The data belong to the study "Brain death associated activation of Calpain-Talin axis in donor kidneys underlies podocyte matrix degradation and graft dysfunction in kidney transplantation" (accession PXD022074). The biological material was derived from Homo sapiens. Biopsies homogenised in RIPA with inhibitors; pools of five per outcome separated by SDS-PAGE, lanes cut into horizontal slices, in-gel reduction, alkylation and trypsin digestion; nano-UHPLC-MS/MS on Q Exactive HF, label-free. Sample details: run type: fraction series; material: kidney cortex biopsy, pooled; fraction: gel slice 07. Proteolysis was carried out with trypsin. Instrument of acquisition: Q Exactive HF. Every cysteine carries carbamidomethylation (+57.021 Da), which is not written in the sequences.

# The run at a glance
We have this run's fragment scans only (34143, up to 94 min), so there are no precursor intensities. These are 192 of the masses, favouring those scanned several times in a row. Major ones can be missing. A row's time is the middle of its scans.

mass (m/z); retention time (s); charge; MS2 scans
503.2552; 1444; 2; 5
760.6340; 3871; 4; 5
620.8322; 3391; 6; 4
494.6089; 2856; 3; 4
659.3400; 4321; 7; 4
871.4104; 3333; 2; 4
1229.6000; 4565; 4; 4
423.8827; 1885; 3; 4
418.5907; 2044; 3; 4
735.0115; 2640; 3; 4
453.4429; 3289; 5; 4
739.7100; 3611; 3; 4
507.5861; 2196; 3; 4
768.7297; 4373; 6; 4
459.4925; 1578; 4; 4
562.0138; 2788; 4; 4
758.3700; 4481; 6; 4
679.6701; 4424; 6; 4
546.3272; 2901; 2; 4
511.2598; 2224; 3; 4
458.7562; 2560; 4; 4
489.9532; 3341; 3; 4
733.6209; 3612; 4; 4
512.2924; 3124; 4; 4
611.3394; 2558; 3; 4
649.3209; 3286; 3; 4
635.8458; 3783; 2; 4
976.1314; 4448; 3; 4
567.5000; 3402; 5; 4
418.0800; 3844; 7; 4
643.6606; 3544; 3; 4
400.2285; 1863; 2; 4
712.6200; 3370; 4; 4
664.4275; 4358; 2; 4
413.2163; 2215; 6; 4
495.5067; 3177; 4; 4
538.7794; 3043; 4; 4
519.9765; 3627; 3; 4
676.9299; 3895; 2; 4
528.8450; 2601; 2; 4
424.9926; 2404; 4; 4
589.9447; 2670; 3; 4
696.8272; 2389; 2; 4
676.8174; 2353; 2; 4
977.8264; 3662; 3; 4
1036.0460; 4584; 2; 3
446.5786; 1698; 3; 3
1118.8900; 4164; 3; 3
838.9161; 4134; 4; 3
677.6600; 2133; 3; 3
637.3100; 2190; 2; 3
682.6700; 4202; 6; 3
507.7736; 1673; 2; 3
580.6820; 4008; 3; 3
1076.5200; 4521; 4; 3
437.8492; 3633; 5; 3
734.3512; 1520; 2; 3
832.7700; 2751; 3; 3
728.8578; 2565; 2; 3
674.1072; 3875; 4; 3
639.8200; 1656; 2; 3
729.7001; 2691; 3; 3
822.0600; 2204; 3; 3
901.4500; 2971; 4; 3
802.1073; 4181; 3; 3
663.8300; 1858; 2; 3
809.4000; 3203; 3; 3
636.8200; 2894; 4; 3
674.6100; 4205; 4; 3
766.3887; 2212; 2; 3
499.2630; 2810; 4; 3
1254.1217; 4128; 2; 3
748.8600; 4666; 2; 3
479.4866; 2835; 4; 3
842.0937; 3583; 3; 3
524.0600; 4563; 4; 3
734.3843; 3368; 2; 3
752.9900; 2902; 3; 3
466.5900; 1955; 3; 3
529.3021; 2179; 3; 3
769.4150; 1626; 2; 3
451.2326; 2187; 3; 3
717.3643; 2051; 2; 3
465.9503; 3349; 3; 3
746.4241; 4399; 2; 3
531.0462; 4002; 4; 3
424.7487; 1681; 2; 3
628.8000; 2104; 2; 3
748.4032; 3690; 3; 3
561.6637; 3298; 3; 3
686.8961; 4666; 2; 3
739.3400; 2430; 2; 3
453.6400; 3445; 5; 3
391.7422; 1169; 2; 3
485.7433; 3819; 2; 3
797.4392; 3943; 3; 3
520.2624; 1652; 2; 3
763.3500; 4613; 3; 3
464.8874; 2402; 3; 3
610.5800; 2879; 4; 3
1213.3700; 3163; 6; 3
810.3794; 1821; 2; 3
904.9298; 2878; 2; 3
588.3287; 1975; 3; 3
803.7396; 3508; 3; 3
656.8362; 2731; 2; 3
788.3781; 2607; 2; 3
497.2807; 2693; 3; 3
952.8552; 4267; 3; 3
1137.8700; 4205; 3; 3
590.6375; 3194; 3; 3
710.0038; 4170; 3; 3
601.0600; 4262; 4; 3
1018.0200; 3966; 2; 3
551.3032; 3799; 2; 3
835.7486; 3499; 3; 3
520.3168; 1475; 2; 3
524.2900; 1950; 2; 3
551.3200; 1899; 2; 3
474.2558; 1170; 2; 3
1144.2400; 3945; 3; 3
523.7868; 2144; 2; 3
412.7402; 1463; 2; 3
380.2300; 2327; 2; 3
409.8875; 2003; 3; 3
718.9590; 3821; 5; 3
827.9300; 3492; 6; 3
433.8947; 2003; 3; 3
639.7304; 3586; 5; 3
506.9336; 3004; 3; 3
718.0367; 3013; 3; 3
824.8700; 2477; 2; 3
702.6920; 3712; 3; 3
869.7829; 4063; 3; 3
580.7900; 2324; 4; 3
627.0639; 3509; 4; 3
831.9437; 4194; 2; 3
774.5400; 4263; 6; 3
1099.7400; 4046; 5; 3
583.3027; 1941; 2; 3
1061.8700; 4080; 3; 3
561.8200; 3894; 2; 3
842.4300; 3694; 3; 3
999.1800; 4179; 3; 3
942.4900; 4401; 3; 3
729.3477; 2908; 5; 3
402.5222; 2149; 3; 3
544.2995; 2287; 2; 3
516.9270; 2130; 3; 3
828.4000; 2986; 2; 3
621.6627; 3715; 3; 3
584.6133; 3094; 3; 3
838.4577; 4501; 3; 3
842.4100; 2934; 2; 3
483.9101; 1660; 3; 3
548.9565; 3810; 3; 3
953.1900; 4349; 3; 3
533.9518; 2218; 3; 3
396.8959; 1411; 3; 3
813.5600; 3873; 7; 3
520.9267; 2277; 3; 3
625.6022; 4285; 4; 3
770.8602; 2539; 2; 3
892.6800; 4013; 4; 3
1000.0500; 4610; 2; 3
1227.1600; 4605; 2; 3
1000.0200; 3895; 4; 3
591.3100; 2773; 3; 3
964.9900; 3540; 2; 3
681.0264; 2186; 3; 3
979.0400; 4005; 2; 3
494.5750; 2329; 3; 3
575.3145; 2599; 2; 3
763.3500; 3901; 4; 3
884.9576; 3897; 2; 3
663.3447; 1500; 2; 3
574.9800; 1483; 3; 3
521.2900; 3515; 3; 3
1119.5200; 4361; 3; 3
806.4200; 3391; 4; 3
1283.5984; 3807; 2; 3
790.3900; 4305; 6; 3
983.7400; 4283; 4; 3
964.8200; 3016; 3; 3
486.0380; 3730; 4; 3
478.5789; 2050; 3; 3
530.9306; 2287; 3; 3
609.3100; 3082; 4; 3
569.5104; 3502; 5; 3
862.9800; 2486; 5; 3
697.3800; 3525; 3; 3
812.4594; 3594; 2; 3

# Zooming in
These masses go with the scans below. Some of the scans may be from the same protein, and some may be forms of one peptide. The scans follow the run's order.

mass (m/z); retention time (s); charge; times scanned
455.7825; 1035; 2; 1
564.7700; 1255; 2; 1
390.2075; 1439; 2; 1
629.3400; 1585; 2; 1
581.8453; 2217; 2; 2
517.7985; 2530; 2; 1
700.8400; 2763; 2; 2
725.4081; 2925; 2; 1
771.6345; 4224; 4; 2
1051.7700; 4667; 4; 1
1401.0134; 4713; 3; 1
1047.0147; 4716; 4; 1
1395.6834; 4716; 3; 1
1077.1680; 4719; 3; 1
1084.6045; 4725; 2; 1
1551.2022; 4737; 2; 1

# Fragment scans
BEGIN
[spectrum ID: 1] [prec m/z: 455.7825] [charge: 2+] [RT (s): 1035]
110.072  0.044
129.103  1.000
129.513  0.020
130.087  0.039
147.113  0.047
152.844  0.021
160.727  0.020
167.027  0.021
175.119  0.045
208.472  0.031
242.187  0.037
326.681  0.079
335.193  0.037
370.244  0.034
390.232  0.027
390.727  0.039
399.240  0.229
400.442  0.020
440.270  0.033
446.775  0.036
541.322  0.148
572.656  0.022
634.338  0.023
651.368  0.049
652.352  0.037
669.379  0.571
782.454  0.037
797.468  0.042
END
Ion assignments:
147.113  y1
440.270  y3
541.322  y4
669.379  y5
335.193  y5^2
797.468  y6
399.240  y6^2
242.187  b2
370.244  b3
129.103  y1-18
130.087  y1-17
651.368  y5-18
652.352  y5-17
326.681  y5-17^2
390.232  y6-18^2
390.727  y6-17^2
446.775  prec-18^2
110.072  Imm-H
Candidate: IKQTHRK [secure]
Source protein: Lon protease homolog, mitochondrial (LONP1, P36776)

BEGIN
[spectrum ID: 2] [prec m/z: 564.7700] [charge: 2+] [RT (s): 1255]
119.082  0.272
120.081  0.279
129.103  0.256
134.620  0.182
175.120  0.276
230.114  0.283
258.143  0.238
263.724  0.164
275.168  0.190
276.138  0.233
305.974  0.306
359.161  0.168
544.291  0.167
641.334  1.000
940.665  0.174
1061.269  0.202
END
Ion assignments:
175.120  y1
544.291  y5
641.334  y6
230.114  b2
359.161  b3
Candidate: TQEEPPGQSR [secure]
Source protein: Unconventional myosin-XIX (MYO19, Q96H55)

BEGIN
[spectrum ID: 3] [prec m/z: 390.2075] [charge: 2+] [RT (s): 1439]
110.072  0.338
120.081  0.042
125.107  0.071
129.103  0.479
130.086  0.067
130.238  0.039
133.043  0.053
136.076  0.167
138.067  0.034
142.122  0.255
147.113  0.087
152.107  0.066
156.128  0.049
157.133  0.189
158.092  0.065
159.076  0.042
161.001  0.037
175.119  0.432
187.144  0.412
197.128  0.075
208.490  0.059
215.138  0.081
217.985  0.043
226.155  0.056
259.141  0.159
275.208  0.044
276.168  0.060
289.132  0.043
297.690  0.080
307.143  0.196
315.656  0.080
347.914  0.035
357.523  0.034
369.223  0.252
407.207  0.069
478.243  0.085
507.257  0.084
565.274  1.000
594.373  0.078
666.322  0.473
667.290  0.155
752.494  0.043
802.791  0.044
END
Ion assignments:
175.119  y1
276.168  y2
407.207  y3
478.243  y4
565.274  y5
666.322  y6
215.138  b2
158.092  y1-17
259.141  y2-17
197.128  b2-18
187.144  a2
159.076  int(SA)
Candidate: LTSAMTR [secure]
Source protein: Rho guanine nucleotide exchange factor 1 (ARHGEF1, Q92888)

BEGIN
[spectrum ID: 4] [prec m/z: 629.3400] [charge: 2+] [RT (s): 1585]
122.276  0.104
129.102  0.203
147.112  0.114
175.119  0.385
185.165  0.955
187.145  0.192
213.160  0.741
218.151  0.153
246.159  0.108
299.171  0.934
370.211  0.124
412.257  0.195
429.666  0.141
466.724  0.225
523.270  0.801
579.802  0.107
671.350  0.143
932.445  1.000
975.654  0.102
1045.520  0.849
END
Ion assignments: none
Candidate: no confident match

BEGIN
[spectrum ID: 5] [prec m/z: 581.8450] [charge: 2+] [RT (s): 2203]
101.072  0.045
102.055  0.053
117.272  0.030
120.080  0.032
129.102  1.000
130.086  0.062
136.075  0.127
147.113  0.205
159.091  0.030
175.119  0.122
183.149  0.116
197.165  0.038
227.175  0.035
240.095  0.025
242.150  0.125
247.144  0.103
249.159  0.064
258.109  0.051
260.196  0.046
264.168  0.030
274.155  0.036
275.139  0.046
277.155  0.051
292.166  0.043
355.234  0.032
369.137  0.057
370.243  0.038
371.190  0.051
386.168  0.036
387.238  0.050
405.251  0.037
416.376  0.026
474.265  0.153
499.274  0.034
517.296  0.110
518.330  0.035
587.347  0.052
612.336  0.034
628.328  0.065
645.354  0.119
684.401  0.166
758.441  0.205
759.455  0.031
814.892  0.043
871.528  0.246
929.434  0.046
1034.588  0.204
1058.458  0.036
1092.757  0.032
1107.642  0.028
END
Ion assignments:
147.113  y1
260.196  y2
517.296  y4
645.354  y5
758.441  y6
871.528  y7
1034.588  y8
292.166  b2
405.251  b3
518.330  b4
129.102  y1-18
130.086  y1-17
370.243  y3-18
628.328  y5-17
274.155  b2-18
275.139  b2-17
387.238  b3-18
264.168  a2
355.234  int(LLQ)
371.190  int(LQE)
386.168  int(QEQ)
101.072  Imm-Q
102.055  Imm-E
136.075  Imm-Y
Candidate: KYLLQEQLK [secure]
Source protein: Lon protease homolog, mitochondrial (LONP1, P36776)
Looks chimeric with: LGTEREGGEEPLGIER, 3+, precursor 581.30. Ions: y1 175.119, y4 474.265, y5 587.347, y6 684.401, b9 929.434

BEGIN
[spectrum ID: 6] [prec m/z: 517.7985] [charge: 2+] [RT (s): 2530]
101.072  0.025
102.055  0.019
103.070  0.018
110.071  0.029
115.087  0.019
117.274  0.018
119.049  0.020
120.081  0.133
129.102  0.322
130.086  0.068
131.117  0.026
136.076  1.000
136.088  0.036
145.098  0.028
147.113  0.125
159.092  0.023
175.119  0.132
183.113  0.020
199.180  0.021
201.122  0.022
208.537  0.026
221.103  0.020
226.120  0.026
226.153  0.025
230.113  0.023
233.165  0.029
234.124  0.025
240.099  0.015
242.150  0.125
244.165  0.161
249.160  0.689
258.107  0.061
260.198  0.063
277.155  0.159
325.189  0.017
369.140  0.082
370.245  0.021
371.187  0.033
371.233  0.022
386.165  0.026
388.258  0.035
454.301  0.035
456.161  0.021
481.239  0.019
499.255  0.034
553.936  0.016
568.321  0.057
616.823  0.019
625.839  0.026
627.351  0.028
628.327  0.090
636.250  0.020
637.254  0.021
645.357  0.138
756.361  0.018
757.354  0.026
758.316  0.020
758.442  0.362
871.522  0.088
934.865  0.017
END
Compared with scan 5, this peptide measures about 128.09 Da lighter. Recurring here: that scan's y1, y2, y5, y6 and y7. Moved by the same mass: that scan's b3 to 277.155 (b2 here).
Ion assignments:
147.113  y1
260.198  y2
388.258  y3
645.357  y5
758.442  y6
871.522  y7
277.155  b2
129.102  y1-18
130.086  y1-17
370.245  y3-18
371.233  y3-17
627.351  y5-18
628.327  y5-17
249.160  a2
230.113  int(QE-28)
240.099  int(QE-18)
242.150  int(LQ)
258.107  int(QE)
386.165  int(QEQ)
499.255  int(LQEQ)
101.072  Imm-Q
102.055  Imm-E
136.076  Imm-Y
Candidate: YLLQEQLK [secure]
Source protein: Lon protease homolog, mitochondrial (LONP1, P36776)

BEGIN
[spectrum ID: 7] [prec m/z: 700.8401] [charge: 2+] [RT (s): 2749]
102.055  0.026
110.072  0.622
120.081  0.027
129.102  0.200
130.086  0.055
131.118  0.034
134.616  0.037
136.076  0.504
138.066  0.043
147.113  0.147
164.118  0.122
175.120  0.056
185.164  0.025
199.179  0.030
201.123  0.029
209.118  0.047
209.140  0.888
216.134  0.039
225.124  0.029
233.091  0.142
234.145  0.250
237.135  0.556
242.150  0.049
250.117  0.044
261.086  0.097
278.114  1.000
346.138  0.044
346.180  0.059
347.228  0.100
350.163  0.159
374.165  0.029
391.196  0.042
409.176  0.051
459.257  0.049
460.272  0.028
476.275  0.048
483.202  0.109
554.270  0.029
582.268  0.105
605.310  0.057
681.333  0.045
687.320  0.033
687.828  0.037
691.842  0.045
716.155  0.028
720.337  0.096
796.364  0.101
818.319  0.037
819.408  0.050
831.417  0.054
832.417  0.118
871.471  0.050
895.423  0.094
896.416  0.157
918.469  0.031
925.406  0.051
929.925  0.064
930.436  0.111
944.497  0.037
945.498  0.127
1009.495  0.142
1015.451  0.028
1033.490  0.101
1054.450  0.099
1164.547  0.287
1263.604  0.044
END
Ion assignments:
147.113  y1
234.145  y2
347.228  y3
476.275  y4
605.310  y5
720.337  y6
819.408  y7
918.469  y8
1033.490  y9
1164.547  y10
1263.604  y11
237.135  b2
483.202  b4
582.268  b5
681.333  b6
796.364  b7
925.406  b8
1054.450  b9
129.102  y1-18
130.086  y1-17
216.134  y2-18
350.163  b3-18
209.140  a2
691.842  prec-18^2
201.123  int(LS)
102.055  Imm-E
110.072  Imm-H
Candidate: HVMDVVDEELSK [secure]
Source protein: Lon protease homolog, mitochondrial (LONP1, P36776)

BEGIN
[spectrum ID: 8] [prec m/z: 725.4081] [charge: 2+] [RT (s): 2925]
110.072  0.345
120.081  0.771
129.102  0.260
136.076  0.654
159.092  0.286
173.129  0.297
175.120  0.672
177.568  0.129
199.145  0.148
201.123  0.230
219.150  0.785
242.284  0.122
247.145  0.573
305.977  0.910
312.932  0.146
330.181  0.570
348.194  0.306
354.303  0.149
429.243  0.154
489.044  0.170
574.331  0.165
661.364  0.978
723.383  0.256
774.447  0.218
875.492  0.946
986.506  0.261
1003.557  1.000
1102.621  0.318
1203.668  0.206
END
Ion assignments:
175.120  y1
574.331  y6
661.364  y7
774.447  y8
875.492  y9
1003.557  y10
1102.621  y11
1203.668  y12
247.145  b2
348.194  b3
330.181  b3-18
429.243  b4-18
219.150  a2
173.129  int(VT-28)
201.123  int(VT)
120.081  Imm-F
Candidate: FVTVQTISGTGALR [secure]
Source protein: Aspartate aminotransferase, mitochondrial (GOT2, P00505)

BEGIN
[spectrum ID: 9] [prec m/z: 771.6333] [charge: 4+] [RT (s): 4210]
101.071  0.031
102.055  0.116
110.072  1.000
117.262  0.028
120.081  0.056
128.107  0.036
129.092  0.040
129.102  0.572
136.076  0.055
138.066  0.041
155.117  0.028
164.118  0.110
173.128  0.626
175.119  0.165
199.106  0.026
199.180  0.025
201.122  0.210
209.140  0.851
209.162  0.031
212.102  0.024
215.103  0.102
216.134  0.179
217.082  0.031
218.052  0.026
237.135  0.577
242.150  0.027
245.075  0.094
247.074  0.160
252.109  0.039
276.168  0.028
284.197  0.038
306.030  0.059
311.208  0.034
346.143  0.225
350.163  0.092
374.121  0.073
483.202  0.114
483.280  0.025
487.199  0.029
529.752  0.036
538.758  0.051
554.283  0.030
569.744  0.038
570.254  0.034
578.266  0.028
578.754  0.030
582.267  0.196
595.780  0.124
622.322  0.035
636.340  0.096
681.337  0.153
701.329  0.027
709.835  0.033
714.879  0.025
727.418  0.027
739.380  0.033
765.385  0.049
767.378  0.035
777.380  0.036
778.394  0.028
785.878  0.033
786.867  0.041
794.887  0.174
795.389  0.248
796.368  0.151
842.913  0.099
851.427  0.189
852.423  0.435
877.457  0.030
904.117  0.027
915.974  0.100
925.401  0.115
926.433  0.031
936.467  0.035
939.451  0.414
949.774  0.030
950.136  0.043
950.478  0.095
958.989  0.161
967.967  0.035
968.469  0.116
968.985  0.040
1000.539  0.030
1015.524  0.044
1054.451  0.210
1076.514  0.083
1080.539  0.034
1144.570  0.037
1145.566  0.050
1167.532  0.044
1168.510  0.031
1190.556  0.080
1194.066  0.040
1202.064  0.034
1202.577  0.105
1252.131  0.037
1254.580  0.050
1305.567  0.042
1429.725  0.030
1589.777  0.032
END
Compared with scan 7, this peptide measures about 1682.84 Da heavier. Shared peaks include that scan's b2, b4, b5, b6, b7, b8 and b9.
Ion assignments:
175.119  y1
276.168  y2
636.340  y5
765.385  y6
852.423  y7
939.451  y8
1076.514  y9
538.758  y9^2
1190.556  y10
595.780  y10^2
1305.567  y11
709.835  y12^2
794.887  y14^2
851.427  y15^2
958.989  y17^2
1015.524  y18^2
1144.570  y20^2
237.135  b2
483.202  b4
582.267  b5
681.337  b6
796.368  b7
925.401  b8
1054.451  b9
1167.532  b10
1254.580  b11
529.752  y9-18^2
701.329  y12-17^2
785.878  y14-18^2
842.913  y15-17^2
950.478  y17-17^2
350.163  b3-18
739.380  b13-18^2
209.140  a2
767.378  prec-17^4
173.128  int(LS-28)
201.122  int(LS)
215.103  int(DV)
216.134  int(SK)
217.082  int(SE)
245.075  int(DE)
247.074  int(MD)
252.109  int(NH)
284.197  int(LGL)
346.143  int(VMD)
374.121  int(DEE)
487.199  int(DEEL)
102.055  Imm-E
110.072  Imm-H
120.081  Imm-F
795.389  y14^2 isotope
Candidate: HVMDVVDEELSKLGLLDNHSSEFNVTR [secure]
Source protein: Lon protease homolog, mitochondrial (LONP1, P36776)

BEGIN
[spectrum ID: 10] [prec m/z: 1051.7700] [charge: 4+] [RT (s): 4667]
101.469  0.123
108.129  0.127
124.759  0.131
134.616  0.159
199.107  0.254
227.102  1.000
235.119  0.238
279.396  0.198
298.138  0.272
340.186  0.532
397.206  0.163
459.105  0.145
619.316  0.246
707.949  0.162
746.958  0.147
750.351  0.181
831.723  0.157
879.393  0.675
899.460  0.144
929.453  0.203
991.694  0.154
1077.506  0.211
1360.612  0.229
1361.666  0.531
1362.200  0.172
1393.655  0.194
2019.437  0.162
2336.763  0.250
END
Ion assignments:
1360.612  y11
235.119  b2
619.316  b6
750.351  b7
879.393  b8
1077.506  b10
2019.437  b36-17^2
298.138  int(PAE)
340.186  int(PEL)
397.206  int(PAEV)
Candidate: HPAELAMEPTPELPAEVLM[+15.9949]VEVENVVHEDFQVTEEVK as its M+3 isotope [outside chance]; or HPAELAMEPTPELPAEVLM[+15.9949]VEVEN[+0.9840]VVHEDFQVTEEVK as its M+2 isotope [outside chance]
The extra dalton could be deamidation or an isotope peak.
Source protein: Lon protease homolog, mitochondrial (LONP1, P36776), if the peptide is right

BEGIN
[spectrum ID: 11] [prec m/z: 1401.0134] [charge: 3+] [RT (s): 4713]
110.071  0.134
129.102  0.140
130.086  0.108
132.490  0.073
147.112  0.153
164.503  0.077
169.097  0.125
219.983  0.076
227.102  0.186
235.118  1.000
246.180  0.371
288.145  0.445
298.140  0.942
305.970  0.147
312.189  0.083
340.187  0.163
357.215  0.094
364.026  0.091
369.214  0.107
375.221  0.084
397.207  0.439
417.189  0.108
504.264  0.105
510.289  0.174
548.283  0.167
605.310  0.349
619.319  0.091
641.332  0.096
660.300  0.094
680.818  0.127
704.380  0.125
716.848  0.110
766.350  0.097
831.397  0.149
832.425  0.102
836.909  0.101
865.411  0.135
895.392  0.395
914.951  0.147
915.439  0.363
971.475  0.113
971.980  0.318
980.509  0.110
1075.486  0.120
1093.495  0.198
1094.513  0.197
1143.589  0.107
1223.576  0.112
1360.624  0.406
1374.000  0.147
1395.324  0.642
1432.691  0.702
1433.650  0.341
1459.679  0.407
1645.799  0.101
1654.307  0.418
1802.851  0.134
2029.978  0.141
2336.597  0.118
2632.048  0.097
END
Ion assignments:
147.112  y1
246.180  y2
375.221  y3
504.264  y4
605.310  y5
704.380  y6
832.425  y7
1223.576  y10
1360.624  y11
680.818  y11^2
1459.679  y12
836.909  y14^2
2029.978  y17
235.118  b2
548.283  b5
619.319  b6
766.350  b7
895.392  b8
1093.495  b10
660.300  b12^2
1432.691  b13
716.848  b13^2
865.411  b16^2
914.951  b17^2
971.475  b18^2
129.102  y1-18
130.086  y1-17
357.215  y3-18
288.145  b3-18
417.189  b4-18
831.397  b8-64
1075.486  b10-18
1395.324  prec-17^3
169.097  int(PA)
227.102  int(EP)
298.140  int(PAE)
340.187  int(PEL)
397.207  int(PAEV)
510.289  int(PAEVL)
641.332  int(PAEVLM)
110.071  Imm-H
Candidate: HPAELAM[+15.9949]EPTPELPAEVLMVEVENVVHEDFQVTEEVK [secure]
Source protein: Lon protease homolog, mitochondrial (LONP1, P36776)

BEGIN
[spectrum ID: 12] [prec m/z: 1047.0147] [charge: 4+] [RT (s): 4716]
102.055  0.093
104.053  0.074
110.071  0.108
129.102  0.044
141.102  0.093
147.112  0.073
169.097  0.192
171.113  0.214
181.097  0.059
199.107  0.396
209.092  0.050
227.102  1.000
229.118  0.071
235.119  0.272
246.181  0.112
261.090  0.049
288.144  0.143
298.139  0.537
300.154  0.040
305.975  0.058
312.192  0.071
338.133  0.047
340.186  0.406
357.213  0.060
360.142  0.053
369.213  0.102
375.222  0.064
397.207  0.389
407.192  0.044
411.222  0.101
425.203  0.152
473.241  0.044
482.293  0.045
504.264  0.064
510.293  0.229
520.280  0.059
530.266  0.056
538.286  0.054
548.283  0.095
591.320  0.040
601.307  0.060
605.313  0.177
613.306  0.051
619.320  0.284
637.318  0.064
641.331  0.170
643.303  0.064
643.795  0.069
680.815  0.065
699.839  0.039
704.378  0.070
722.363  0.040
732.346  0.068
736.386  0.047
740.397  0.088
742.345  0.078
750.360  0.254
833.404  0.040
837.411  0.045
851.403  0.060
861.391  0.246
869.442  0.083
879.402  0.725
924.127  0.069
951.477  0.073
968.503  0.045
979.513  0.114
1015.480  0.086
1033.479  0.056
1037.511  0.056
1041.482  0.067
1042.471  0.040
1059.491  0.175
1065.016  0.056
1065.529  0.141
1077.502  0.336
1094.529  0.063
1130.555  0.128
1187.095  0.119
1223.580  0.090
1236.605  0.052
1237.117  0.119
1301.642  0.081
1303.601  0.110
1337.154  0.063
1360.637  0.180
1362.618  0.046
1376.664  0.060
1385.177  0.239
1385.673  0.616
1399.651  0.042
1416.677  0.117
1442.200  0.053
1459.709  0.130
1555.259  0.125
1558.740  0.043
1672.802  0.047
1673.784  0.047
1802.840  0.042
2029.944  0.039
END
Compared with scan 11, this peptide measures about 15.99 Da lighter. The peaks in common include scan 11's y4, y5, y6, y10, y11, y11^2, y12 and y17. Moved by the same mass: that scan's b7 to 750.360, b8 to 879.402, b10 to 1077.502, b13 to 1416.677.
Ion assignments:
147.112  y1
246.181  y2
375.222  y3
504.264  y4
605.313  y5
704.378  y6
979.513  y8
1094.529  y9
1223.580  y10
1360.637  y11
680.815  y11^2
1459.709  y12
1672.802  y14
2029.944  y17
1015.480  y17^2
1065.016  y18^2
1130.555  y19^2
1187.095  y20^2
1236.605  y21^2
1385.177  y24^2
235.119  b2
548.283  b5
619.320  b6
750.360  b7
879.402  b8
1077.502  b10
1303.601  b12
1416.677  b13
129.102  y1-18
357.213  y3-18
1376.664  y24-17^2
288.144  b3-18
530.266  b5-18
601.307  b6-18
732.346  b7-18
861.391  b8-18
1059.491  b10-18
643.303  b12-18^2
699.839  b13-18^2
591.320  a6
722.363  a7
851.403  a8
141.102  int(PA-28)
169.097  int(PA)
171.113  int(PT-28)
181.097  int(PT-18)
199.107  int(PT)
209.092  int(EP-18)
227.102  int(EP)
229.118  int(EV)
261.090  int(ME)
298.139  int(PAE)
300.154  int(AEV)
340.186  int(PEL)
360.142  int(TEE)
397.207  int(PAEV)
411.222  int(PAEL)
425.203  int(EPTP)
473.241  int(EVLM)
510.293  int(PAEVL)
538.286  int(PTPEL)
637.318  int(PELPAE)
641.331  int(PAEVLM)
102.055  Imm-E
104.053  Imm-M
110.071  Imm-H
1385.673  y24^2 isotope
Candidate: HPAELAMEPTPELPAEVLMVEVENVVHEDFQVTEEVK [secure]
Source protein: Lon protease homolog, mitochondrial (LONP1, P36776)

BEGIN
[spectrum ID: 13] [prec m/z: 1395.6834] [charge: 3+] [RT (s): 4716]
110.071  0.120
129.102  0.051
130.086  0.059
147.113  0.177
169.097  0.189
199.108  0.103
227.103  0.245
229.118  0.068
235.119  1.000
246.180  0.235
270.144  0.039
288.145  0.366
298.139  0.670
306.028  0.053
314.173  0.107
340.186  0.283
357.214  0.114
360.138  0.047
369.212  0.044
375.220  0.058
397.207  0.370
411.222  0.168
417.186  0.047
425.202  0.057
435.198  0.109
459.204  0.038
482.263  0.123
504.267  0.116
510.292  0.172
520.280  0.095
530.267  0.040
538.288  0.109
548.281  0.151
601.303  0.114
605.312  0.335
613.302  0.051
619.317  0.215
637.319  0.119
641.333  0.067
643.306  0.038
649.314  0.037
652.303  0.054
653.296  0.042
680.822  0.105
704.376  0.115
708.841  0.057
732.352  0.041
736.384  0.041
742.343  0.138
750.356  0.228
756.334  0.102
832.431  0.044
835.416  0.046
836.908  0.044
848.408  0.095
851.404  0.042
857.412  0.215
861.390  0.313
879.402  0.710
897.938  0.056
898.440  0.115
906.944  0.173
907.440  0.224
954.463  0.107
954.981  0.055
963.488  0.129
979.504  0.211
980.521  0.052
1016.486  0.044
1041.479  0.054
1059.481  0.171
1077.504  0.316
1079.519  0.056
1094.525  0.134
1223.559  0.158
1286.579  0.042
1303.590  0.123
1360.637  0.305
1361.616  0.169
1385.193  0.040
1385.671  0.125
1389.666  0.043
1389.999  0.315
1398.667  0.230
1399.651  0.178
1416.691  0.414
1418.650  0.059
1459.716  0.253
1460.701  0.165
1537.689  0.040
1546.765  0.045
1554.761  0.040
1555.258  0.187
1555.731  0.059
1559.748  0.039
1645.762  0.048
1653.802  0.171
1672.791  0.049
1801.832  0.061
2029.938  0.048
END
The same neutral mass as scan 12, at another charge and at about the same time. Recurring here: that scan's y9, y10, y11, y11^2, y12, y14, y17 and y24^2.
Ion assignments:
147.113  y1
246.180  y2
375.220  y3
504.267  y4
605.312  y5
704.376  y6
832.431  y7
979.504  y8
1094.525  y9
1223.559  y10
1360.637  y11
680.822  y11^2
1459.716  y12
1672.791  y14
836.908  y14^2
1801.832  y15
2029.938  y17
1385.193  y24^2
1554.761  y27^2
1653.802  y29^2
235.119  b2
435.198  b4
548.281  b5
619.317  b6
750.356  b7
879.402  b8
1077.504  b10
1303.590  b12
652.303  b12^2
1416.691  b13
708.841  b13^2
857.412  b16^2
906.944  b17^2
963.488  b18^2
129.102  y1-18
130.086  y1-17
357.214  y3-18
288.145  b3-18
417.186  b4-18
530.267  b5-18
601.303  b6-18
732.352  b7-18
861.390  b8-18
1059.481  b10-18
643.306  b12-18^2
1398.667  b13-18
848.408  b16-18^2
897.938  b17-18^2
954.463  b18-18^2
851.404  a8
1389.666  prec-18^3
1389.999  prec-17^3
169.097  int(PA)
199.108  int(PT)
227.103  int(EP)
229.118  int(EV)
298.139  int(PAE)
314.173  int(AEL)
340.186  int(PEL)
360.138  int(TEE)
397.207  int(PAEV)
411.222  int(PAEL)
425.202  int(EPTP)
459.204  int(VTEE)
482.263  int(PAELA)
510.292  int(PAEVL)
538.288  int(PTPEL)
613.302  int(PAELAM)
637.319  int(PELPAE)
641.333  int(PAEVLM)
110.071  Imm-H
898.440  b17-18^2 isotope
907.440  b17^2 isotope
Candidate: HPAELAMEPTPELPAEVLMVEVENVVHEDFQVTEEVK [secure]
Source protein: Lon protease homolog, mitochondrial (LONP1, P36776)

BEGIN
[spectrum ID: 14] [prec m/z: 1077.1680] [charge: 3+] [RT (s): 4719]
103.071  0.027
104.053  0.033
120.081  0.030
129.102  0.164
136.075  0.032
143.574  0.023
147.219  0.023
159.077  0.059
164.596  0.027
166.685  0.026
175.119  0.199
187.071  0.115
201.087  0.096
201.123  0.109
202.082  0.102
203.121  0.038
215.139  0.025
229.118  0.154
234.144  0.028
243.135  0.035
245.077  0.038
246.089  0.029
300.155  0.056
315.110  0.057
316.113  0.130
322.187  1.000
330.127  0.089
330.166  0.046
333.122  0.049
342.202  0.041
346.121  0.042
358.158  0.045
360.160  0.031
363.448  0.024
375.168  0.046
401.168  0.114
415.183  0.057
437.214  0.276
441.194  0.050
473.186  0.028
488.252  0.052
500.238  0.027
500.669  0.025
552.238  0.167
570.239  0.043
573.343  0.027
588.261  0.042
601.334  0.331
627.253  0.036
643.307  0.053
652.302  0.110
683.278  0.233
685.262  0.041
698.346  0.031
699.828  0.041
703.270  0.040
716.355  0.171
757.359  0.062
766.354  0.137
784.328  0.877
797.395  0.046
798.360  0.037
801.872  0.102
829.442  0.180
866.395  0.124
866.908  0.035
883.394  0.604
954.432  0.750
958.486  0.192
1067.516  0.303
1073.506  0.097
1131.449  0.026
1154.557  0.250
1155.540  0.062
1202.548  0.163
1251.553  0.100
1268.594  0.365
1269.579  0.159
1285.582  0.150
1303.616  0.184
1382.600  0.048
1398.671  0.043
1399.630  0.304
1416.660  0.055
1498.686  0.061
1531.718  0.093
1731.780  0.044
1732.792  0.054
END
Ion assignments:
175.119  y1
322.187  y2
437.214  y3
552.238  y4
683.278  y5
784.328  y6
883.394  y7
954.432  y8
1067.516  y9
1154.557  y10
1268.594  y11
1399.630  y12
1498.686  y13
375.168  b3
488.252  b4
601.334  b5
716.355  b6
829.442  b7
958.486  b8
1073.506  b9
1202.548  b10
1303.616  b11
652.302  b11^2
1531.718  b13
766.354  b13^2
801.872  b14^2
1731.780  b15
866.395  b15^2
1251.553  y11-17
1382.600  y12-17
698.346  b6-18
1285.582  b11-18
643.307  b11-18^2
1398.671  b12-18
757.359  b13-18^2
573.343  a5
159.077  int(DA-28)
187.071  int(DA)
201.087  int(AE)
201.123  int(SL)
202.082  int(NS)
215.139  int(TI)
229.118  int(DL)
243.135  int(LE)
245.077  int(ED)
246.089  int(MN)
300.155  int(IDA)
315.110  int(MNS-18)
316.113  int(DAE)
330.166  int(TID)
333.122  int(MNS)
342.202  int(DLI)
346.121  int(DET)
358.158  int(DLE)
360.160  int(MDL)
415.183  int(DAEV)
473.186  int(DLED)
104.053  Imm-M
120.081  Imm-F
1732.792  b15 isotope
Candidate: KMDLIDLEDETIDAEVMNSLAVTMDDFR [secure]
Source protein: Transitional endoplasmic reticulum ATPase (VCP, P55072)

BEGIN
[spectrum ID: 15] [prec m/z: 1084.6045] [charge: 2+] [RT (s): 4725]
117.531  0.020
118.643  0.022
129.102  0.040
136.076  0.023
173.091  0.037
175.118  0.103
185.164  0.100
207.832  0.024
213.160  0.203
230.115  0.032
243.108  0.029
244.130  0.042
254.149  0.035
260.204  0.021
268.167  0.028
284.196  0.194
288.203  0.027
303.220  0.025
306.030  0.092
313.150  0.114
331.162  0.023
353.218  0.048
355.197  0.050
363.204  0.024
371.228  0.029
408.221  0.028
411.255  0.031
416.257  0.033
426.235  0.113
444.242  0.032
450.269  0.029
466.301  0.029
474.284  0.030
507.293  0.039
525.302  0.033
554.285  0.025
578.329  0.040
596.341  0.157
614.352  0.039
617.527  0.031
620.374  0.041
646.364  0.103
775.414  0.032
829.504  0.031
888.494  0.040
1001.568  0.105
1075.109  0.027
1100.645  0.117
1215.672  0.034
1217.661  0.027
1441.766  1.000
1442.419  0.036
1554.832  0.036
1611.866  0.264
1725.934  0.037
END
Ion assignments:
175.118  y1
288.203  y2
416.257  y3
646.364  y5
775.414  y6
888.494  y7
1001.568  y8
1100.645  y9
1215.672  y10
1441.766  y12
1554.832  y13
1611.866  y14
173.091  b2
244.130  b3
331.162  b4
444.242  b5
614.352  b7
313.150  b4-18
426.235  b5-18
596.341  b7-18
185.164  int(VL-28)
213.160  int(VL)
230.115  int(AAS)
268.167  int(GLP)
284.196  int(LLG)
371.228  int(SLLG)
Candidate: TAASLLGLPEDVLLEMVQIR [secure]
Source protein: Unconventional myosin-XIX (MYO19, Q96H55)

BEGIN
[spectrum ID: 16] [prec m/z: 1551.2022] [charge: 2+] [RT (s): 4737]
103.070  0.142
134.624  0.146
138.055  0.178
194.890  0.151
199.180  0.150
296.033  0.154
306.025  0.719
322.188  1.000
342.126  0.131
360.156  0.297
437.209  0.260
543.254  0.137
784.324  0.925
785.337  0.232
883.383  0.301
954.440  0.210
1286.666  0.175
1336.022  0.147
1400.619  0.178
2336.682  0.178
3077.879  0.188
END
Against scan 14, the neutral mass is about 128.09 Da lighter. Shared peaks include scan 14's y2, y3, y6, y7 and y8. Shifted by that mass: that scan's b4 to 360.156 (b3 here).
Ion assignments:
322.188  y2
437.209  y3
784.324  y6
883.383  y7
954.440  y8
360.156  b3
Candidate: MDLIDLEDETIDAEVMNSLAVTMDDFR [uncertain]
Source protein: Transitional endoplasmic reticulum ATPase (VCP, P55072), if the peptide is right

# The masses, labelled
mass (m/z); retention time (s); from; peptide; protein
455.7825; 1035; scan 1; IKQTHRK; LONP1
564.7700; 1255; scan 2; TQEEPPGQSR; MYO19
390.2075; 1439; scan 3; LTSAMTR; ARHGEF1
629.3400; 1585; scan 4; unassigned; -
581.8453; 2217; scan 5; KYLLQEQLK; LONP1
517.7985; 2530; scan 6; YLLQEQLK; LONP1
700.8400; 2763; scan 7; HVMDVVDEELSK; LONP1
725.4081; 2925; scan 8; FVTVQTISGTGALR; GOT2
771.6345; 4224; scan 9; HVMDVVDEELSKLGLLDNHSSEFNVTR; LONP1
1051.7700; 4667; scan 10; HPAELAMEPTPELPAEVLM[+15.9949]VEVENVVHEDFQVTEEVK as its M+3 isotope (only a guess); LONP1, if the peptide is right
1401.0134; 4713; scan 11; HPAELAM[+15.9949]EPTPELPAEVLMVEVENVVHEDFQVTEEVK; LONP1
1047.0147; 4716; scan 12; HPAELAMEPTPELPAEVLMVEVENVVHEDFQVTEEVK; LONP1
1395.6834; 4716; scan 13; HPAELAMEPTPELPAEVLMVEVENVVHEDFQVTEEVK; LONP1
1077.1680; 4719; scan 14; KMDLIDLEDETIDAEVMNSLAVTMDDFR; VCP
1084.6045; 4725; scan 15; TAASLLGLPEDVLLEMVQIR; MYO19
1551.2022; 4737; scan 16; MDLIDLEDETIDAEVMNSLAVTMDDFR (uncertain); VCP, if the peptide is right

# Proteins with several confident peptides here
- Scans 1, 5, 6, 7, 9, 11, 12 and 13: 6 peptides of Lon protease homolog, mitochondrial (LONP1, P36776). These scans cover residues 254-290, 387-401 and 433-459 of its 959 residues. Scan 10 may belong here too.
- Scans 2 and 15: 2 peptides of Unconventional myosin-XIX (MYO19, Q96H55). These scans cover residues 333-352 and 579-588 of its 970 residues.